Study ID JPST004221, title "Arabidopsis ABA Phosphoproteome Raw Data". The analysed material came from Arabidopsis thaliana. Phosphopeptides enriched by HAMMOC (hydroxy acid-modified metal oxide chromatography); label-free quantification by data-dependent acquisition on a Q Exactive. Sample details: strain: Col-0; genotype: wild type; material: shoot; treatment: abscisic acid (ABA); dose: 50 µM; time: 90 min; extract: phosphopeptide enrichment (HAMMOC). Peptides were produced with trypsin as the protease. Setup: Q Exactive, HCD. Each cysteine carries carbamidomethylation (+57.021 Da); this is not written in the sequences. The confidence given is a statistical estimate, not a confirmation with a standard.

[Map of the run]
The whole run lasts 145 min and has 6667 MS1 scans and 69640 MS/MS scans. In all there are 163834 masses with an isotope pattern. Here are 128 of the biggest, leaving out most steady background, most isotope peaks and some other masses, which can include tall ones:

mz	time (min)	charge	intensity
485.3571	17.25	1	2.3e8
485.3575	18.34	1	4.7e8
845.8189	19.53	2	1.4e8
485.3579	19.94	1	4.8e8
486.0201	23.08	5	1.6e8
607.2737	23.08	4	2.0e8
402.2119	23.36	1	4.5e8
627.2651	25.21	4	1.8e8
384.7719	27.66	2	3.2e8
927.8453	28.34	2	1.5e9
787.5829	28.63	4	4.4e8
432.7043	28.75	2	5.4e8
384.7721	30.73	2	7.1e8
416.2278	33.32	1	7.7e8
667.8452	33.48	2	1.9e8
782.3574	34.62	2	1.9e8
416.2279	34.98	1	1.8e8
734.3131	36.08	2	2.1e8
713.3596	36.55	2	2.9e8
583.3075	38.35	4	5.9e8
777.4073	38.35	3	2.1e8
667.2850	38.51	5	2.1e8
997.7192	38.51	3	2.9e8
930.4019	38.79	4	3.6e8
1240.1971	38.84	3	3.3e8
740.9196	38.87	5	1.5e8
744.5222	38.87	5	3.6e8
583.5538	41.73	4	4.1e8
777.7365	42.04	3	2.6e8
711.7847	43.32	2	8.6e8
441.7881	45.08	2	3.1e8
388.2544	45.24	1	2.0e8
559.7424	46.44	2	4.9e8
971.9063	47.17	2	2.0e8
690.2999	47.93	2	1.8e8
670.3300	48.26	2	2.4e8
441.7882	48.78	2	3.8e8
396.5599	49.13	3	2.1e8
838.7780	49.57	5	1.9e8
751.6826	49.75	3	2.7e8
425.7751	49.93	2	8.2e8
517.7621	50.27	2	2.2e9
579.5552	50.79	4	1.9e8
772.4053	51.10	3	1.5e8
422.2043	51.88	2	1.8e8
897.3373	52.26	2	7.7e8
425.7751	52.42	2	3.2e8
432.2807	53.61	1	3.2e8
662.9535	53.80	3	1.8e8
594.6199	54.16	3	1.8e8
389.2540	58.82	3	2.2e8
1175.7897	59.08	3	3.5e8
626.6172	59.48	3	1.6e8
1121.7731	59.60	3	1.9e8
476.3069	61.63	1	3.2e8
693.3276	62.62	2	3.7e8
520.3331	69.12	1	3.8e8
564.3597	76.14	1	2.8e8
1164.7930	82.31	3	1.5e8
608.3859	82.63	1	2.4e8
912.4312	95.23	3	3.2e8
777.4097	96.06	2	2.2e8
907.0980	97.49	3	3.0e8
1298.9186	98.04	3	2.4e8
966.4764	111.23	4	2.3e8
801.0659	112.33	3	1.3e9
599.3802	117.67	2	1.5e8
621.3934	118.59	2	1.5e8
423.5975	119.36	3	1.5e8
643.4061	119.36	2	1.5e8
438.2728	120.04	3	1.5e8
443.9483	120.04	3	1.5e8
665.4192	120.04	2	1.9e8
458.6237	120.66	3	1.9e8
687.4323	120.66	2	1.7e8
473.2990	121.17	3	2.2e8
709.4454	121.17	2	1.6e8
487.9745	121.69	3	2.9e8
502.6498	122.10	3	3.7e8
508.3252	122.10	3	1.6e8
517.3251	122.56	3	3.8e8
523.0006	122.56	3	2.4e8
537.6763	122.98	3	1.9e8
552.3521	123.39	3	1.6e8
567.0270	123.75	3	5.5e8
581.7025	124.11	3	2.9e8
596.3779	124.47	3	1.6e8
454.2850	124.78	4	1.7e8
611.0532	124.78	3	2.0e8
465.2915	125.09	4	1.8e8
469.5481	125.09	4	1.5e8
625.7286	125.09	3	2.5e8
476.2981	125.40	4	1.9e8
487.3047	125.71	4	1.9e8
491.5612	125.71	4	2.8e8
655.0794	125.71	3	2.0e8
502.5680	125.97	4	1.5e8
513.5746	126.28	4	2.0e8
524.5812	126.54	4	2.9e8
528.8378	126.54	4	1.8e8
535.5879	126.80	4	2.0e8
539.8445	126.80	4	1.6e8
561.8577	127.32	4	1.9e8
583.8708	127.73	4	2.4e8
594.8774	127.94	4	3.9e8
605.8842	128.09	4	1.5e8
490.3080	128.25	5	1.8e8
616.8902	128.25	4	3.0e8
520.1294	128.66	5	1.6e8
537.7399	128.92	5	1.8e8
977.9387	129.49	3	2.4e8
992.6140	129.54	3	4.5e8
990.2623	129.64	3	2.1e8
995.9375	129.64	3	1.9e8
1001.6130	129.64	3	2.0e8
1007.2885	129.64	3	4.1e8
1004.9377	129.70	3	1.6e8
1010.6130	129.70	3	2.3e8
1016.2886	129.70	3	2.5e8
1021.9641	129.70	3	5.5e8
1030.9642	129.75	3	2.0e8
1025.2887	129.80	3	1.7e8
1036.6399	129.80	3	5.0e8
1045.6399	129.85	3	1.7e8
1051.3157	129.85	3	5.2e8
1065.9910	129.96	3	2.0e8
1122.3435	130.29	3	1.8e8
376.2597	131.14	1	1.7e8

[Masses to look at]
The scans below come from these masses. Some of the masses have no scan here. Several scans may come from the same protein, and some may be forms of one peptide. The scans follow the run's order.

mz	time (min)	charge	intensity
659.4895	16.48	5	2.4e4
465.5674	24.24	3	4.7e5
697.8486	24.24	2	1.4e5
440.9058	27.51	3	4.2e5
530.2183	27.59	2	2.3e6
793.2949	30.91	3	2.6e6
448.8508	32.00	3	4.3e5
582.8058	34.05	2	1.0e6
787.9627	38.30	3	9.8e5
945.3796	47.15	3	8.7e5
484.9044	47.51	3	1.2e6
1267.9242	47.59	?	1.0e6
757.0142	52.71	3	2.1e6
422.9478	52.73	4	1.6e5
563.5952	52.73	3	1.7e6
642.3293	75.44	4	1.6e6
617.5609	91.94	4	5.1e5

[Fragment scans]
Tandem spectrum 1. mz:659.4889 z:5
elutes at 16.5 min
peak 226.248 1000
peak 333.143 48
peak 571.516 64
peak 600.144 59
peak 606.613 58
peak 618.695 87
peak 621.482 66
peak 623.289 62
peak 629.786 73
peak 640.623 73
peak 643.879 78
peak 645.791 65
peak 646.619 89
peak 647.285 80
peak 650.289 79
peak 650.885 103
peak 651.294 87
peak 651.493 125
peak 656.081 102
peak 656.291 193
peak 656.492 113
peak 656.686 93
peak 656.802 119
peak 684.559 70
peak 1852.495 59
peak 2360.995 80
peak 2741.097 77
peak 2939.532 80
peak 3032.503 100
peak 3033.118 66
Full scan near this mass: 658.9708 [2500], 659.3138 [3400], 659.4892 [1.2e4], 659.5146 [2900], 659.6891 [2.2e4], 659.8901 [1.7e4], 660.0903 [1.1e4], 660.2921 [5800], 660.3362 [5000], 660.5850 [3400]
Annotation: -
Candidate: unassigned

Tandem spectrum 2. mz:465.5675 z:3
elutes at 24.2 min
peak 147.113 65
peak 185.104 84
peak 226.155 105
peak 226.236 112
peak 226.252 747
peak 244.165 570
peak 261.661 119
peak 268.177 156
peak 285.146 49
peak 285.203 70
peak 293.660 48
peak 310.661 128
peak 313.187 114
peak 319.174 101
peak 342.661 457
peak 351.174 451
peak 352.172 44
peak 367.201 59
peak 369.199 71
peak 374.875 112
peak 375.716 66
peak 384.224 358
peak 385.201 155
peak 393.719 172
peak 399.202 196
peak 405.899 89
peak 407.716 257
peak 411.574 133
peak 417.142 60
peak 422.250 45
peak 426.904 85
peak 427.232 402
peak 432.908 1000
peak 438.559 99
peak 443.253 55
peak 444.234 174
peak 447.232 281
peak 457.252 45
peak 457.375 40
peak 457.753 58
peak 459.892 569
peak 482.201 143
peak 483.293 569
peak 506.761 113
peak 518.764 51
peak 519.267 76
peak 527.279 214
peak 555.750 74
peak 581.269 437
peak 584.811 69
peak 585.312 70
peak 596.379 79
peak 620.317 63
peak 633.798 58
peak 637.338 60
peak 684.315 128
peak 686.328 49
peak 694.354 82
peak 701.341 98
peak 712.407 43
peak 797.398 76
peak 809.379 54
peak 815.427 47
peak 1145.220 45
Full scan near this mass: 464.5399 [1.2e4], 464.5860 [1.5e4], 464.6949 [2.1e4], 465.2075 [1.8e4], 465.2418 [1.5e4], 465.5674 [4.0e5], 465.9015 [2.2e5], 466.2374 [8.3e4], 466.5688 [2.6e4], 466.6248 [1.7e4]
Annotation:
y1	147.113
y2-H2O	226.155
y2	244.165
b2-NH3	268.177
b5-NH3++	285.146
b2	285.203
b5++	293.660
y3-H3PO4	313.187
b6-NH3++	342.661
b6++	351.174
y4-H3PO4	384.224
b7-NH3++	399.202
b7++	407.716
int PGM(ox)D	417.142
b4-NH3	422.250
precursor-H3PO4+++	432.908
precursor-CH4SO+++	444.234
b8++	457.252
precursor-NH3+++	459.892
y4	482.201
y5-H3PO4	483.293
y10-H3PO4++	506.761
b10-H3PO4++	527.279
y10++	555.750
y5	581.269
y11-H3PO4++	584.811
y11-H3PO4++ iso1	585.312
y6-H3PO4	596.379
y11++	633.798
b6-CH4SO	637.338
b6-NH3	684.315
y6	694.354
b6	701.341
b7-NH3	797.398
y7	809.379
Candidate: KRPGM(ox)DIVAS(ph)PK (firm, 99%)
Protein: Protein ALWAYS EARLY 2 (ALY2, Q6A333)

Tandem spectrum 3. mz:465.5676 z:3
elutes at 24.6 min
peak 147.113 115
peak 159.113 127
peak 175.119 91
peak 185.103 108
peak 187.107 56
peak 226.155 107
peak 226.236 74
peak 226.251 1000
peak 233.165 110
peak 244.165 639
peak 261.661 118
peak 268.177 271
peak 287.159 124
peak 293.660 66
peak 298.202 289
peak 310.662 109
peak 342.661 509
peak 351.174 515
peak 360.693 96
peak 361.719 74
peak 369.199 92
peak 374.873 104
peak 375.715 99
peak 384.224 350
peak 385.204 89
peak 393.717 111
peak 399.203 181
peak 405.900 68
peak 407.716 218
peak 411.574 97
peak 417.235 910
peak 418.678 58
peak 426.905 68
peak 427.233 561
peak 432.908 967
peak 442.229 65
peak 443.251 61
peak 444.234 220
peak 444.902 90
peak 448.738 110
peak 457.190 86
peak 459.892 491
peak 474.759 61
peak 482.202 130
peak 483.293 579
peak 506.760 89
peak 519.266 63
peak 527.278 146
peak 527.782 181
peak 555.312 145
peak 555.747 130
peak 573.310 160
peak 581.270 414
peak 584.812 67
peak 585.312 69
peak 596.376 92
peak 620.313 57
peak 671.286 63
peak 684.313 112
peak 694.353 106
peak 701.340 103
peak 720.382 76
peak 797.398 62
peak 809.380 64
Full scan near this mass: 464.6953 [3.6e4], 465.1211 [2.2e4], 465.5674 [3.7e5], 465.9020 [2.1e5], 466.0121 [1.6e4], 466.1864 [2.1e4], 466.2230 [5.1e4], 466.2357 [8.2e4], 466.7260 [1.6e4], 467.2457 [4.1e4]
Same precursor as scan 2 and at about the same time. Recurring here: scan 2's b7++, y1, y2, y4, y5, y6, y7 and y10++.
Annotation:
y1	147.113
y2-H2O	226.155
y2	244.165
b2-NH3	268.177
b5++	293.660
b6-NH3++	342.661
b6++	351.174
y4-H3PO4	384.224
b7-NH3++	399.203
b7++	407.716
precursor-H3PO4+++	432.908
precursor-CH4SO+++	444.234
b8-NH3++	448.738
precursor-NH3+++	459.892
y4	482.202
y5-H3PO4	483.293
y10-H3PO4++	506.760
b10-H3PO4++	527.278
b10-H3PO4++ iso1	527.782
y10++	555.747
y5	581.270
y11-H3PO4++	584.812
y11-H3PO4++ iso1	585.312
y6-H3PO4	596.376
b6-NH3	684.313
y6	694.353
b6	701.340
b7-NH3	797.398
y7	809.380
Candidate: KRPGM(ox)DIVAS(ph)PK (firm, 99%)
Protein: Protein ALWAYS EARLY 2 (ALY2, Q6A333)

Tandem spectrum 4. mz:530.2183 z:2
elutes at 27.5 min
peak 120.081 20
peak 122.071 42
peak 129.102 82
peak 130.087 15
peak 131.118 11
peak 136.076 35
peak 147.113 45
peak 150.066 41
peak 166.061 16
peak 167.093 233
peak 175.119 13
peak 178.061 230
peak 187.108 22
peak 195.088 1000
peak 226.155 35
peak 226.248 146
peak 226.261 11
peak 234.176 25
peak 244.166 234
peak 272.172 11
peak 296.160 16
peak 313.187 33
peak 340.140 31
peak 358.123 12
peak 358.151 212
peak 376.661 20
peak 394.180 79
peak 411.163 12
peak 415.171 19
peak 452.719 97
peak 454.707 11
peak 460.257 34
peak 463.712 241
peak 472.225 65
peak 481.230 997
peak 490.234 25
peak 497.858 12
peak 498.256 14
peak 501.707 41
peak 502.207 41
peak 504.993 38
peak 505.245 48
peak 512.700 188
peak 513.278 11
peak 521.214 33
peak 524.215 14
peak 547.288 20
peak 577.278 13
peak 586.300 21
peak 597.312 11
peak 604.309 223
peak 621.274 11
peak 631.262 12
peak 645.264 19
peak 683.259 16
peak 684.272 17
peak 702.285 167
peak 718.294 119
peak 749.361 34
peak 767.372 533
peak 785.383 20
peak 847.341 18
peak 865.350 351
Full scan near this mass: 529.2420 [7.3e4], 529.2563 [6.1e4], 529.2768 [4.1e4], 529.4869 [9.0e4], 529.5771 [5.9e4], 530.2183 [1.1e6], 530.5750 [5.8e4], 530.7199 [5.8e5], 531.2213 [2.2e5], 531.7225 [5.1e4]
Annotation:
imm(F)	120.081
y1-H2O	129.102
y1-NH3	130.087
imm(Y)	136.076
y1	147.113
a2	167.093
b2	195.088
y2-H2O	226.155
y2	244.166
y3-H3PO4	313.187
b3-H2O	340.140
b3	358.151
y3	411.163
b4	415.171
y8-H3PO4++	452.719
y4-H3PO4	460.257
precursor-H3PO4++	481.230
y8++	501.707
b5	502.207
precursor-H2O++	521.214
y5-H3PO4	547.288
y6-H3PO4	604.309
b6-H2O	631.262
y5	645.264
y6-H2O	684.272
y6	702.285
b7-H3PO4	718.294
y7-H3PO4	767.372
y7-H2O	847.341
y7	865.350
Candidate: GHYGSFS(ph)PK (firm, 99%)
Protein: Uncharacterized protein F17O14.25 (F17O14.25, Q9C9Y2)

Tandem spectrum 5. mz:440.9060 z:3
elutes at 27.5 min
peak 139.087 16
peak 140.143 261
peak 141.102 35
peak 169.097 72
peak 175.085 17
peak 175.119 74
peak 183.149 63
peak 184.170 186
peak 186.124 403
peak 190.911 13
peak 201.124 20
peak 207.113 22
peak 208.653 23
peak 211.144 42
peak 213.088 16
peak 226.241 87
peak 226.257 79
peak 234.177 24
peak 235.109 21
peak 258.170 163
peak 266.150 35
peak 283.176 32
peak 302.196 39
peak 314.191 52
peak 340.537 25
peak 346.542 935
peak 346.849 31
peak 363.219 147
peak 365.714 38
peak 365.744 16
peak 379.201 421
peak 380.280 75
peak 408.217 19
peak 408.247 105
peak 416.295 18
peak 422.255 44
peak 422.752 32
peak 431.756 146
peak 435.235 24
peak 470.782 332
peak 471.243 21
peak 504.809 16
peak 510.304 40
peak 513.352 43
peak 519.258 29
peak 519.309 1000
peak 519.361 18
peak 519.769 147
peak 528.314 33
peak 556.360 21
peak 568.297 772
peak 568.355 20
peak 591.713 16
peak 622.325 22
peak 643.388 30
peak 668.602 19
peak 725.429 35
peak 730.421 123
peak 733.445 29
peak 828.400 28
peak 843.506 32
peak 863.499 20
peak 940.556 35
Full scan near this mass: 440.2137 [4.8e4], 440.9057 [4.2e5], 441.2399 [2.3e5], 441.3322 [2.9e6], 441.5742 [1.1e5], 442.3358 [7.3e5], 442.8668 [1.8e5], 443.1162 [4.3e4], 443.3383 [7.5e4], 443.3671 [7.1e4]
Annotation:
b2-NH3	169.097
y1	175.119
int PL-CO	183.149
b2	186.124
int LS	201.124
y3++	208.653
int PL	211.144
b3-NH3	266.150
b3	283.176
y9+++	346.849
y7-H3PO4++	365.714
y10+++	379.201
precursor-H3PO4+++	408.247
y3	416.295
y8-H3PO4++	422.255
precursor-NH3+++	435.235
y9-H3PO4++	470.782
y8++	471.243
y10-H3PO4++	519.309
y9++	519.769
y5-H3PO4	556.360
y10++	568.297
y6-H3PO4	643.388
y7-H3PO4	730.421
y7	828.400
y8-H3PO4	843.506
y9-H3PO4	940.556
Candidate: GKPPLSSAS(ph)LKR (tentative, 45%); or GKPPLSS(ph)ASLKR (speculative, 35%); or GKPPLS(ph)SASLKR (speculative, 15%)
Same sequence; the site is what is uncertain.
Protein: Probable WRKY transcription factor 7 (WRKY7, Q9STX0)

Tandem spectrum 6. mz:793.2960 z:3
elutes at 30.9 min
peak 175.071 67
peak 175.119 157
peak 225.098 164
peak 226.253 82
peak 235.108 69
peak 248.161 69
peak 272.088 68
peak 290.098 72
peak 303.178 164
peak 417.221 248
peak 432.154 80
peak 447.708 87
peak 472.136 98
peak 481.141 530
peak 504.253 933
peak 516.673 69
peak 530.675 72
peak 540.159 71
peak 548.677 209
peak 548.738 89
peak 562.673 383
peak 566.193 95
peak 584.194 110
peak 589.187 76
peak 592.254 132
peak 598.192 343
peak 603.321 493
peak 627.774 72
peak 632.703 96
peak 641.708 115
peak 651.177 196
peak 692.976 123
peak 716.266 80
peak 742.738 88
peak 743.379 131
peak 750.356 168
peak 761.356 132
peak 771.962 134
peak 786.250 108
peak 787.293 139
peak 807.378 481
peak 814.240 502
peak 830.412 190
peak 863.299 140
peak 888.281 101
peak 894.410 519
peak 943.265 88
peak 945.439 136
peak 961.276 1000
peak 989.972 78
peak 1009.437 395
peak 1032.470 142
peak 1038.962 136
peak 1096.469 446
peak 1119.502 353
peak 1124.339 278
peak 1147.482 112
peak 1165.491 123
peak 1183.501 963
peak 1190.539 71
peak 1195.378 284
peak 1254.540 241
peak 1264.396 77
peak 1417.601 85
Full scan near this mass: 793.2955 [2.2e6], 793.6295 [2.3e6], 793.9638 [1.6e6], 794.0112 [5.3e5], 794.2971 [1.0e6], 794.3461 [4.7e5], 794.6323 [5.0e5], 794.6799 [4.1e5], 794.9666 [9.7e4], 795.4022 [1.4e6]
Annotation:
int SS	175.071
y1	175.119
b2	225.098
int YA	235.108
int SSD-H2O	272.088
int SSD	290.098
y2	303.178
y3	417.221
b8-H3PO4++	432.154
y8++	447.708
b8-H2O++	472.136
b8++	481.141
y4	504.253
y10++	548.738
b9++	562.673
b10-H2O++	589.187
y11++	592.254
b10++	598.192
y5	603.321
y12++	627.774
b11-H2O++	632.703
b11++	641.708
b6	651.177
b7-H3PO4	716.266
b13++	742.738
y7-CH4SO	743.379
y6	750.356
precursor-CH4SO+++	771.962
b14++	786.250
precursor-H2O+++	787.293
y7	807.378
b7	814.240
y8-CH4SO	830.412
b8-H3PO4	863.299
b16++	888.281
y8	894.410
b8-H2O	943.265
y9-CH4SO	945.439
b8	961.276
y9	1009.437
y10-CH4SO	1032.470
y10	1096.469
y11-CH4SO	1119.502
b9	1124.339
y11-H2O	1165.491
y11	1183.501
y12-CH4SO	1190.539
b10	1195.378
y12	1254.540
b11-H2O	1264.396
y13	1417.601
Candidate: SHS(ph)GSDYM(ox)YASSDSGM(ox)VSNQR (fair, 65%); or SHSGS(ph)DYM(ox)YASSDSGM(ox)VSNQR (speculative, 35%)
Same sequence; the site is what is uncertain.
Protein: Proline-rich receptor-like protein kinase PERK8 (PERK8, Q9FFW5)

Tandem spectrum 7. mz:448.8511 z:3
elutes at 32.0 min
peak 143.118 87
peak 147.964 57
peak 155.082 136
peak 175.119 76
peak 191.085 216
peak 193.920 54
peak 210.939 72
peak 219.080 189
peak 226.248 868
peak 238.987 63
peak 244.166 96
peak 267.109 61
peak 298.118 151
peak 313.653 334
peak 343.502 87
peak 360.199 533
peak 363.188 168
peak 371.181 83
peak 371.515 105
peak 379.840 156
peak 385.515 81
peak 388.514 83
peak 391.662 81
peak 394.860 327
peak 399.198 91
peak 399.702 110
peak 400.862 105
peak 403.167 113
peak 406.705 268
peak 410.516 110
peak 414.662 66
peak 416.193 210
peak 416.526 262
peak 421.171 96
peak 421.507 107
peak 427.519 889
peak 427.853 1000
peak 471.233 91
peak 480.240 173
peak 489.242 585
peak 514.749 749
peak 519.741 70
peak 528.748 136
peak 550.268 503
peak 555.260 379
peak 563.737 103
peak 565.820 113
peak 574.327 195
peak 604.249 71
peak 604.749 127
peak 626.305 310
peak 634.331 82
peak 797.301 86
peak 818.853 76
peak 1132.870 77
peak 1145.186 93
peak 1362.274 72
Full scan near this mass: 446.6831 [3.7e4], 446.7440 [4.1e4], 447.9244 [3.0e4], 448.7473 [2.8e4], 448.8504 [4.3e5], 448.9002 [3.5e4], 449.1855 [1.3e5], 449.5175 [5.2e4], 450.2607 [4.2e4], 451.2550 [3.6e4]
Annotation:
b2-CH4SO	155.082
y1	175.119
a2	191.085
b2	219.080
y6++	313.653
y4	360.199
y7++	363.188
y8++	406.705
precursor-H3PO4+++	416.193
precursor-H3PO4+++ iso1	416.526
precursor-CH4SO+++	427.519
precursor-CH4SO+++ iso1	427.853
y5-H2O	471.233
y9++	480.240
y5	489.242
y10-H3PO4++	514.749
y11-H3PO4++	550.268
y10++	563.737
y6	626.305
Candidate: M(ox)AS(ph)FSVHEGAGR (firm, 99%)
Protein: Protein S40-4 (S40-4, Q9SKN0)

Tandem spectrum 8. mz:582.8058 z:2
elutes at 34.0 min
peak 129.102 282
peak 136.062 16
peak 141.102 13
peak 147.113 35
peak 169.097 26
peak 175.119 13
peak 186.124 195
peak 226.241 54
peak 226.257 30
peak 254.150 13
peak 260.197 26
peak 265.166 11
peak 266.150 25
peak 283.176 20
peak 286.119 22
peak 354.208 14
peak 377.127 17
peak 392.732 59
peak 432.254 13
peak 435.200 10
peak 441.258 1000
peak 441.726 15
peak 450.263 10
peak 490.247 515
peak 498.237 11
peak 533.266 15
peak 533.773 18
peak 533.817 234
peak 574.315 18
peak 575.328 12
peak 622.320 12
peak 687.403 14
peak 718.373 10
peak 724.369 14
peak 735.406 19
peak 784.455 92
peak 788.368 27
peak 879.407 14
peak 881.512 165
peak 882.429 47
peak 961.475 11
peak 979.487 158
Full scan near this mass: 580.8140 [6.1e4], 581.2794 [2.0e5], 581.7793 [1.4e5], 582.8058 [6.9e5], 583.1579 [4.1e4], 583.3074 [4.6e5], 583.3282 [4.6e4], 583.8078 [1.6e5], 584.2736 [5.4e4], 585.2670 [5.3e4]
Annotation:
y1-H2O	129.102
y1	147.113
b2-NH3	169.097
b2	186.124
y2	260.197
b3-H2O	265.166
b3-NH3	266.150
b3	283.176
y8-H3PO4++	392.732
y9-H3PO4++	441.258
y9++	490.247
y4	498.237
precursor-H3PO4++	533.817
y6-H3PO4	574.315
y7-H3PO4	687.403
y8-H3PO4	784.455
y9-H3PO4	881.512
y8	882.429
y9-H2O	961.475
y9	979.487
Candidate: GKPPLSSAS(ph)LK (fair, 75%); or GKPPLS(ph)SASLK (speculative, 15%); or GKPPLSS(ph)ASLK (speculative, 10%)
Same sequence; the site is what is uncertain.
Protein: Probable WRKY transcription factor 7 (WRKY7, Q9STX0)

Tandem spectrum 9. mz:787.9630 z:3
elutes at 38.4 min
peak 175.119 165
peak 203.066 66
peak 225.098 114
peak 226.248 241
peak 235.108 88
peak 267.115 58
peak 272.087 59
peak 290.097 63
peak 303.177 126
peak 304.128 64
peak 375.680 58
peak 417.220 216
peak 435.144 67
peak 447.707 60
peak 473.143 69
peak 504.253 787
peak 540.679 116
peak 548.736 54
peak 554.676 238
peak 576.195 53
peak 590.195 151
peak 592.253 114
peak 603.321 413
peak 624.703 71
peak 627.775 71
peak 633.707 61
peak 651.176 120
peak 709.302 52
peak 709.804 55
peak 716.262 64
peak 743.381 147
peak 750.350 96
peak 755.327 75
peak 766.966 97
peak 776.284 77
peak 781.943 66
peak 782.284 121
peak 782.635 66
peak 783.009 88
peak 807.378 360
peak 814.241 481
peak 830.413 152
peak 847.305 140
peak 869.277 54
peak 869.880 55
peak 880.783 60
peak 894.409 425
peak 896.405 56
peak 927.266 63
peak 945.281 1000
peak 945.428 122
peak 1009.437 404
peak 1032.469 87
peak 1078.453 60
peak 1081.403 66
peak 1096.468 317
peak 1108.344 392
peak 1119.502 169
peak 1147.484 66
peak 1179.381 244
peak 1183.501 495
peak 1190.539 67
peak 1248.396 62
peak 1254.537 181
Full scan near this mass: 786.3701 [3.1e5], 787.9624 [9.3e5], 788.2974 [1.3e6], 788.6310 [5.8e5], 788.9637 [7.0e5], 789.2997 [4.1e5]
Annotation:
y1	175.119
int SD	203.066
b2	225.098
int YA	235.108
int SSD-H2O	272.087
int SSD	290.097
y2	303.177
y6++	375.680
y3	417.220
y8++	447.707
b8++	473.143
y4	504.253
y10++	548.736
b9++	554.676
b10++	590.195
y11++	592.253
y5	603.321
b11-H2O++	624.703
y12++	627.775
b11++	633.707
b6	651.176
y13++	709.302
y13++ iso1	709.804
b7-H3PO4	716.262
y7-CH4SO	743.381
y6	750.350
precursor-NH3+++	782.284
y7	807.378
b7	814.241
y8-CH4SO	830.413
b8-H3PO4	847.305
y8	894.409
b8-H2O	927.266
b8	945.281
y9	1009.437
y10-CH4SO	1032.469
y10-H2O	1078.453
b10-H3PO4	1081.403
y10	1096.468
b9	1108.344
y11-CH4SO	1119.502
b10	1179.381
y11	1183.501
y12-CH4SO	1190.539
b11-H2O	1248.396
y12	1254.537
Candidate: SHS(ph)GSDYMYASSDSGM(ox)VSNQR (tentative, 60%); or SHSGS(ph)DYMYASSDSGM(ox)VSNQR (speculative, 35%)
Same sequence; the site is what is uncertain.
Protein: Proline-rich receptor-like protein kinase PERK8 (PERK8, Q9FFW5)

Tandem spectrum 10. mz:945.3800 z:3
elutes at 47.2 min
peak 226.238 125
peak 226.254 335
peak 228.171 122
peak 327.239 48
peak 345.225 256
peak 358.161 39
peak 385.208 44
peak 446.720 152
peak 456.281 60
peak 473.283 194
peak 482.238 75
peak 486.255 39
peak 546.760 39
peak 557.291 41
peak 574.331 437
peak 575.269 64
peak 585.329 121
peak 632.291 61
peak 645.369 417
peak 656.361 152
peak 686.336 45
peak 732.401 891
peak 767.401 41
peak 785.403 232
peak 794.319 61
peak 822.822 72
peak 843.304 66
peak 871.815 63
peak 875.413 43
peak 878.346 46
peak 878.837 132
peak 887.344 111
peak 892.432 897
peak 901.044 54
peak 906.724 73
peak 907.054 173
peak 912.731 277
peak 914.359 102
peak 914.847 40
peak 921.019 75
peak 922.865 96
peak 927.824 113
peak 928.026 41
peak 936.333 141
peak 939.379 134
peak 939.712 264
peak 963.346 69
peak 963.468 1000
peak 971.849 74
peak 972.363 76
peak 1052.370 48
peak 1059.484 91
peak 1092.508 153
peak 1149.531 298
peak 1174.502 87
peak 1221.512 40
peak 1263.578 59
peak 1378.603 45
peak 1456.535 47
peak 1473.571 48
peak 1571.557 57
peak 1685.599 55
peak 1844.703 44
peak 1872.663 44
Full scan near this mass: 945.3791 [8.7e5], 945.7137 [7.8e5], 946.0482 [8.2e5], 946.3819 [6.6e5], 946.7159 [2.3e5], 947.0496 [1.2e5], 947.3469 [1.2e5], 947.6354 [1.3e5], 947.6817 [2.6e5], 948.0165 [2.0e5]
Annotation:
b2	228.171
b3	327.239
y3	345.225
int VEE	358.161
y8++	446.720
b4	456.281
y4	473.283
y9++	482.238
int KVEE	486.255
y10++	546.760
y5	574.331
y11++	575.269
b5	585.329
y12++	632.291
y6	645.369
b6	656.361
y7	732.401
b7-H2O	767.401
b7	785.403
b14-H3PO4++	794.319
b15-H3PO4++	822.822
b14++	843.304
b15++	871.815
b16-H3PO4++	887.344
y8	892.432
b17-H3PO4++	922.865
b16-NH3++	927.824
b16++	936.333
precursor-H2O+++	939.379
precursor-NH3+++	939.712
b17-NH3++	963.346
y9	963.468
b17++	971.849
b9	1059.484
y10	1092.508
y11	1149.531
b10	1174.502
y12	1263.578
y13	1378.603
b12	1456.535
b13-H3PO4	1473.571
b13	1571.557
b14	1685.599
y17-NH3	1872.663
Candidate: VKVEEAECNDS(ph)DDNGEACSATQGLR (firm, 99%)
Protein: Protein ALWAYS EARLY 2 (ALY2, Q6A333)

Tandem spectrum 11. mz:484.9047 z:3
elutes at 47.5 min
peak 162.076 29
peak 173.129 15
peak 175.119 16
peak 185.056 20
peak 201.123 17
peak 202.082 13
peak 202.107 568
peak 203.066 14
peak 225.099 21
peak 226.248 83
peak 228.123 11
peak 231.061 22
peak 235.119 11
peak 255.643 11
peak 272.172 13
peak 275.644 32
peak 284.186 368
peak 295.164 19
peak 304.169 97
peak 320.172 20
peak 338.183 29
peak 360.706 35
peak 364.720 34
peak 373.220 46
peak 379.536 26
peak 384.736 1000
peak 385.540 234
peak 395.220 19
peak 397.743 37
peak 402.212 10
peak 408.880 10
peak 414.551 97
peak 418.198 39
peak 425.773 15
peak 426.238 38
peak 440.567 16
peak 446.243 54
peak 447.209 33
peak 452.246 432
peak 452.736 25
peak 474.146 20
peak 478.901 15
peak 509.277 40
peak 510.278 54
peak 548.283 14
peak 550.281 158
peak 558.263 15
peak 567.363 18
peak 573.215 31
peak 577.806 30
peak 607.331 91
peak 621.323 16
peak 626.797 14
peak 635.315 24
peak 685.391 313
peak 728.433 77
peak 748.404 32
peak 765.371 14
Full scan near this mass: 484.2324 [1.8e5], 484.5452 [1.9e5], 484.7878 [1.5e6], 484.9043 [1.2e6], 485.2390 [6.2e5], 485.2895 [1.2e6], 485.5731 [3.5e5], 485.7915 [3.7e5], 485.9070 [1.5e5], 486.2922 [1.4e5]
Annotation:
a2	173.129
y1	175.119
b2	201.123
y4++	255.643
y2	272.172
y5-H2O++	295.164
y5++	304.169
b3-H2O	320.172
b3	338.183
y3	373.220
y7-H3PO4++	395.220
y10+++	418.198
y11+++	447.209
precursor-H3PO4+++	452.246
y8-H3PO4++	452.736
precursor-H2O+++	478.901
y9-H3PO4++	509.277
y4	510.278
b5-H2O	548.283
y9++	558.263
y10-H3PO4++	577.806
y5	607.331
y11-H3PO4++	621.323
y10++	626.797
b6-H3PO4	635.315
b7-H3PO4	748.404
Candidate: LSHLDS(ph)IPHTPR (firm, 99%)
Protein: OVARIAN TUMOR DOMAIN-containing deubiquitinating enzyme 11 (OTU11, Q0V869)
Likely co-fragmented peptide: DDENVNSQPFMR/3 at m/z 484.55, with b2 231.061, b4 474.146, y4 550.281, b5 573.215, y6 765.371

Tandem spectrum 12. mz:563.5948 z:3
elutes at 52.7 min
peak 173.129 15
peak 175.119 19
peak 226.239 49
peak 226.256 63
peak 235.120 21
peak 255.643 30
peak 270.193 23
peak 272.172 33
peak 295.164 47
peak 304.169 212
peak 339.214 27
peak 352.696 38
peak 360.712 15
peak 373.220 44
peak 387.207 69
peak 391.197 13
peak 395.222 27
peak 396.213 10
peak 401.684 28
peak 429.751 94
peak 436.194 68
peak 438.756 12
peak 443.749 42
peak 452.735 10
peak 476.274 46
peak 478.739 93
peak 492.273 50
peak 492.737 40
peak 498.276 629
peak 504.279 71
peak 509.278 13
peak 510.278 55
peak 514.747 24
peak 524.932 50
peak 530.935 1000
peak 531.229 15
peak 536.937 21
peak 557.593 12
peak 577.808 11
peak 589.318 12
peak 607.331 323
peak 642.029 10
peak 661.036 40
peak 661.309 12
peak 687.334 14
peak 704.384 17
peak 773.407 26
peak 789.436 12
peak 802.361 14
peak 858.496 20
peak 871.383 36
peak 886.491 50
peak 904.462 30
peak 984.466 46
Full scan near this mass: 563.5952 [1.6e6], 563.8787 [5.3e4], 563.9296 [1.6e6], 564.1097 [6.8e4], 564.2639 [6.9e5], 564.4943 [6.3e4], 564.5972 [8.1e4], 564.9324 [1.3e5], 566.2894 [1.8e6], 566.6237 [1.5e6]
Compared with scan 11, this peptide measures about 236.07 Da heavier. Recurring here: scan 11's y1, y2, y3, y4, y4++, y5 and y5++.
Annotation:
y1	175.119
int PH	235.120
y4++	255.643
b2	270.193
y2	272.172
y5-H2O++	295.164
y5++	304.169
b3-H3PO4	339.214
b6-H3PO4++	352.696
y6++	360.712
y3	373.220
y7-H3PO4++	395.222
b6++	401.684
b7-H3PO4++	436.194
y8-H3PO4++	452.735
b4-H3PO4	476.274
y4-H2O	492.273
b8-H3PO4++	492.737
y9-H3PO4++	509.278
y4	510.278
precursor-H3PO4+++	530.935
precursor-H2O+++	557.593
y10-H3PO4++	577.808
y5-H2O	589.318
y5	607.331
y11-H3PO4++	661.309
b5	687.334
b6-H3PO4	704.384
y7-H3PO4	789.436
b6	802.361
b7-H3PO4	871.383
y8-H3PO4	904.462
b8-H3PO4	984.466
Candidate: RLS(ph)HLDS(ph)IPHTPR (firm, 99%)
Protein: OVARIAN TUMOR DOMAIN-containing deubiquitinating enzyme 11 (OTU11, Q0V869)

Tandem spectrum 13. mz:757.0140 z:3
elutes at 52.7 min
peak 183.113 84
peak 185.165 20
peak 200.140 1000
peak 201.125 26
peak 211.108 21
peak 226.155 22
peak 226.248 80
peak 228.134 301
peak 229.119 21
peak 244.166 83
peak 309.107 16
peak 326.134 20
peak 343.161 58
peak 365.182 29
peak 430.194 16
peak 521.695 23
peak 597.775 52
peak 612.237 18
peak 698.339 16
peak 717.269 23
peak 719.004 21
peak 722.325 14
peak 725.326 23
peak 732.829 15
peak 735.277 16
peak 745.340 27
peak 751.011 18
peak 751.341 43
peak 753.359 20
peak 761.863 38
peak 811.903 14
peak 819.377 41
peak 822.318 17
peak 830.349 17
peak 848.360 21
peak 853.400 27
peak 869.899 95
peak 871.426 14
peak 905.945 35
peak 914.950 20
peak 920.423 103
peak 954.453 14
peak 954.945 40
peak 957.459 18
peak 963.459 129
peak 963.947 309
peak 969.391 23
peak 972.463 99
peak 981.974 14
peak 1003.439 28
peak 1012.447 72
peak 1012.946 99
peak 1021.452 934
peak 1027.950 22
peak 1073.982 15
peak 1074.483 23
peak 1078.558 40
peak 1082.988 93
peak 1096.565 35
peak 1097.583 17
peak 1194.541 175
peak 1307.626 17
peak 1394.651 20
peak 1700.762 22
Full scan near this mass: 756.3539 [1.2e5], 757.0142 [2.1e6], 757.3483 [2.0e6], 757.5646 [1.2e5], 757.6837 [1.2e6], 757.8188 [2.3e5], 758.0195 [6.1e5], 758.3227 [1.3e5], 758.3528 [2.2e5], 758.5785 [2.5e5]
Annotation:
int SL-H2O	183.113
a2	200.140
int SL	201.125
b2-NH3	211.108
y2-H2O	226.155
b2	228.134
int ID	229.119
y2	244.166
b3-NH3	326.134
b3	343.161
b4	430.194
y10++	597.775
y5	612.237
y19+++	719.004
y6	725.326
precursor-H2O+++	751.011
precursor-NH3+++	751.341
y13++	761.863
y14++	819.377
y15++	869.899
y17-H3PO4++	914.950
y16++	920.423
y17++	963.947
y8	969.391
y18-H3PO4++	972.463
y18-H2O++	1012.447
y18-NH3++	1012.946
y18++	1021.452
y10-H3PO4	1096.565
y10	1194.541
y11	1307.626
y12	1394.651
Candidate: NIDSTTDQSLPKDEINSS(ph)PK (good, 85%); or NIDSTTDQSLPKDEINS(ph)SPK (speculative, 15%)
Same sequence; the site is what is uncertain.
Protein: Myb family transcription factor EFM (EFM, Q9ZQ85)

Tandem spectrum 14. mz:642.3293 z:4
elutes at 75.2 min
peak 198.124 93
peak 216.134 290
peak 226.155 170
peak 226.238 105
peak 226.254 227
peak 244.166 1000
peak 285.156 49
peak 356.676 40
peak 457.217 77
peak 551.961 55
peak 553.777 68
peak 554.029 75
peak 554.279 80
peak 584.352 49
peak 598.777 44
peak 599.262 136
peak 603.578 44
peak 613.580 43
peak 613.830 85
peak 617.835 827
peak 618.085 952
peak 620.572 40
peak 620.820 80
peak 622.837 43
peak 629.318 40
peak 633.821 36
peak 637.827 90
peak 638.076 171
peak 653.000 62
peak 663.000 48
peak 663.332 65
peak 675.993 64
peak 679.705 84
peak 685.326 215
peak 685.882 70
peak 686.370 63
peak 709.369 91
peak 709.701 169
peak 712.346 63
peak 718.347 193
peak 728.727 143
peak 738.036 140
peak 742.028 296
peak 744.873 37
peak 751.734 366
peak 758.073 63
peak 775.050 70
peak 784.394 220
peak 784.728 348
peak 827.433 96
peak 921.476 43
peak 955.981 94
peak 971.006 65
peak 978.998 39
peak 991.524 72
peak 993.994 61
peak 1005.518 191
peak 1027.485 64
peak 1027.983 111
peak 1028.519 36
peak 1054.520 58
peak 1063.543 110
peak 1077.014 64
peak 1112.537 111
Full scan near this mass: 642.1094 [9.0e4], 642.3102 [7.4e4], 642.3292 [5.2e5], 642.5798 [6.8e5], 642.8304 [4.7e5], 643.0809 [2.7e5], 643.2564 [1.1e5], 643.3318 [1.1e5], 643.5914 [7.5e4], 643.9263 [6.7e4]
Annotation:
b2-H2O	198.124
b2	216.134
y2-H2O	226.155
y2	244.166
b3-H3PO4	285.156
b7++	457.217
y16+++	551.961
b10++	598.777
precursor-H3PO4++++	617.835
precursor-H3PO4++++ iso1	618.085
y22++++	620.572
y22++++ iso1	620.820
precursor-H2O++++	637.827
precursor-NH3++++	638.076
y19+++	679.705
b18+++	685.326
y13++	685.882
b19+++	718.347
y20+++	728.727
b20+++	742.028
b21+++	775.050
y21+++	784.394
y21+++ iso1	784.728
y16++	827.433
b18++	1027.485
b18++ iso1	1027.983
b20-H3PO4++	1063.543
b19++	1077.014
b20++	1112.537
Candidate: SKS(ph)FNLRPADASGRPNFQVAVPK (fair, 75%); or S(ph)KSFNLRPADASGRPNFQVAVPK (speculative, 10%)
Same sequence; the site is what is uncertain.
Protein: Protein SCAR4 (SCAR4, Q5XPJ6)

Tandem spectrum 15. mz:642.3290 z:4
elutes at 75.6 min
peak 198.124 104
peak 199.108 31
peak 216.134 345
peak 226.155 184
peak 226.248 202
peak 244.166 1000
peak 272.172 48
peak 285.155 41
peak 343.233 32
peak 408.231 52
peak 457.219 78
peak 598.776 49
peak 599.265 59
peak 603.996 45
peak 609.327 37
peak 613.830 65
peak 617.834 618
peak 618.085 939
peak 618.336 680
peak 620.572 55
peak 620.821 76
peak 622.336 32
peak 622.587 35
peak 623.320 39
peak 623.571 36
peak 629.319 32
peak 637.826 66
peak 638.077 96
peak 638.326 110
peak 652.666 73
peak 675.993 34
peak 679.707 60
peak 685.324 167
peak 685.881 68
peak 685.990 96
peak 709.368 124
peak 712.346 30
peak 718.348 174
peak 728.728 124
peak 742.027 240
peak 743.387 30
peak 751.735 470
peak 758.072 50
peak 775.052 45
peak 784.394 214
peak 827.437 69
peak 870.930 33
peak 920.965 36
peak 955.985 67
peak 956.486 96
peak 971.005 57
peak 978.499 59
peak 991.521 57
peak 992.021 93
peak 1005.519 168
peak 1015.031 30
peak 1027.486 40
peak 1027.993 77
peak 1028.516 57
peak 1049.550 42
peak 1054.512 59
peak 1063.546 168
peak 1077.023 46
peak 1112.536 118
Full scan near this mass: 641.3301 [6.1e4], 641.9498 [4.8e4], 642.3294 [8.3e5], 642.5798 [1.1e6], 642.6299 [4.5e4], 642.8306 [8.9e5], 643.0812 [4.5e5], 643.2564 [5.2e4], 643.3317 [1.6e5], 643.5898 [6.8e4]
Annotation:
b2-H2O	198.124
b2-NH3	199.108
b2	216.134
y2-H2O	226.155
y2	244.166
b3-H3PO4	285.155
y3	343.233
b7-H3PO4++	408.231
b7++	457.219
b10++	598.776
y17+++	603.996
precursor-H3PO4++++	617.834
precursor-H3PO4++++ iso1	618.085
precursor-H3PO4++++ iso2	618.336
y22++++	620.572
y22++++ iso1	620.821
precursor-H2O++++	637.826
precursor-NH3++++	638.077
precursor-NH3++++ iso1	638.326
y19+++	679.707
b18+++	685.324
y13++	685.881
b19+++	718.348
y20+++	728.728
b20+++	742.027
y14++	743.387
b21+++	775.052
y21+++	784.394
y16++	827.437
b18-H3PO4++	978.499
b18++	1027.486
b18++ iso1	1027.993
b20-H3PO4++	1063.546
b19++	1077.023
b20++	1112.536
Candidate: SKS(ph)FNLRPADASGRPNFQVAVPK (good, 95%); or S(ph)KSFNLRPADASGRPNFQVAVPK (speculative, 5%)
Same sequence; the site is what is uncertain.
Protein: Protein SCAR4 (SCAR4, Q5XPJ6)

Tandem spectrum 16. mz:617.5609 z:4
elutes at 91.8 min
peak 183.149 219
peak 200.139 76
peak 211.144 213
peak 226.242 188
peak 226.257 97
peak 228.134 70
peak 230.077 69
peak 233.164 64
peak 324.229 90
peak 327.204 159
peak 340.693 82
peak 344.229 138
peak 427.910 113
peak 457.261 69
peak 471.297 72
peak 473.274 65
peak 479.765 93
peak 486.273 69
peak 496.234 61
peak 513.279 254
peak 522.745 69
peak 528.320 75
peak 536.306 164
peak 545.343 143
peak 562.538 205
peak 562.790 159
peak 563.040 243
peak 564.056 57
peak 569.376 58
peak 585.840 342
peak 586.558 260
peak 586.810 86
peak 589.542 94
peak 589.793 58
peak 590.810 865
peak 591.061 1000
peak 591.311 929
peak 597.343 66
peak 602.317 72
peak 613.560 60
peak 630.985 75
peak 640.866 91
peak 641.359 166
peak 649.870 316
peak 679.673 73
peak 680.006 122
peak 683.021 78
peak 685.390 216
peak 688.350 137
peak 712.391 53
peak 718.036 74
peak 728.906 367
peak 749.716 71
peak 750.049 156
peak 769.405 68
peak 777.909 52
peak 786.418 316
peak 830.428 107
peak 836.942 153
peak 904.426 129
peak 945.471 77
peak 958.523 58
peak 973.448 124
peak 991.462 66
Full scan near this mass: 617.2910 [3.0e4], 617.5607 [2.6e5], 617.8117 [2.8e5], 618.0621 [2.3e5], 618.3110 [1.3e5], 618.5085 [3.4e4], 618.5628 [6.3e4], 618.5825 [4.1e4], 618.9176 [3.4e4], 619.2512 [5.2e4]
Annotation: -
Candidate: unassigned

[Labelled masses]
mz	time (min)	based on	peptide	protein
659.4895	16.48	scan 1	unlabelled	-
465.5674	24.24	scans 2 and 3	KRPGM(ox)DIVAS(ph)PK	ALY2
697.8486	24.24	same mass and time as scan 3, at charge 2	KRPGM(ox)DIVAS(ph)PK	ALY2
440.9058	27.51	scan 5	GKPPLSSAS(ph)LKR (site uncertain)	WRKY7
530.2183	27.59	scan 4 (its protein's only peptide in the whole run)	GHYGSFS(ph)PK	F17O14.25 (rests on one peptide)
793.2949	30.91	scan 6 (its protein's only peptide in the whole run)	SHS(ph)GSDYM(ox)YASSDSGM(ox)VSNQR (site uncertain)	PERK8 (rests on one peptide)
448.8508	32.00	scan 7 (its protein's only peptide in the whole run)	M(ox)AS(ph)FSVHEGAGR	S40-4 (rests on one peptide)
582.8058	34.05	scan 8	GKPPLSSAS(ph)LK (site uncertain)	WRKY7
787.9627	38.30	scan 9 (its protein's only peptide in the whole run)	SHS(ph)GSDYMYASSDSGM(ox)VSNQR (site uncertain)	PERK8 (rests on one peptide)
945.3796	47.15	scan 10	VKVEEAECNDS(ph)DDNGEACSATQGLR	ALY2
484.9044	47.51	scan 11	LSHLDS(ph)IPHTPR	OTU11
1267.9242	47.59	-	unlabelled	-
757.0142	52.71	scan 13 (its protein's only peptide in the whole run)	NIDSTTDQSLPKDEINSS(ph)PK (site uncertain)	EFM (rests on one peptide)
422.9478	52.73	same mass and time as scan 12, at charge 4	RLS(ph)HLDS(ph)IPHTPR	OTU11
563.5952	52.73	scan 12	RLS(ph)HLDS(ph)IPHTPR	OTU11
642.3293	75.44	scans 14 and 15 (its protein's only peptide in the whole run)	SKS(ph)FNLRPADASGRPNFQVAVPK (site uncertain)	SCAR4 (rests on one peptide)
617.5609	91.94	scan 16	unlabelled	-

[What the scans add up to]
- Scans 2, 3 and 10: 2 peptides of Protein ALWAYS EARLY 2 (ALY2, Q6A333). These scans cover residues 318-342 and 549-560 of its 1051 residues.
- Scans 5 and 8: 2 peptides of Probable WRKY transcription factor 7 (WRKY7, Q9STX0). These scans cover residues 232-243 of its 353 residues.
- Scans 11 and 12: 2 peptides of OVARIAN TUMOR DOMAIN-containing deubiquitinating enzyme 11 (OTU11, Q0V869). These scans cover residues 62-74 of its 245 residues.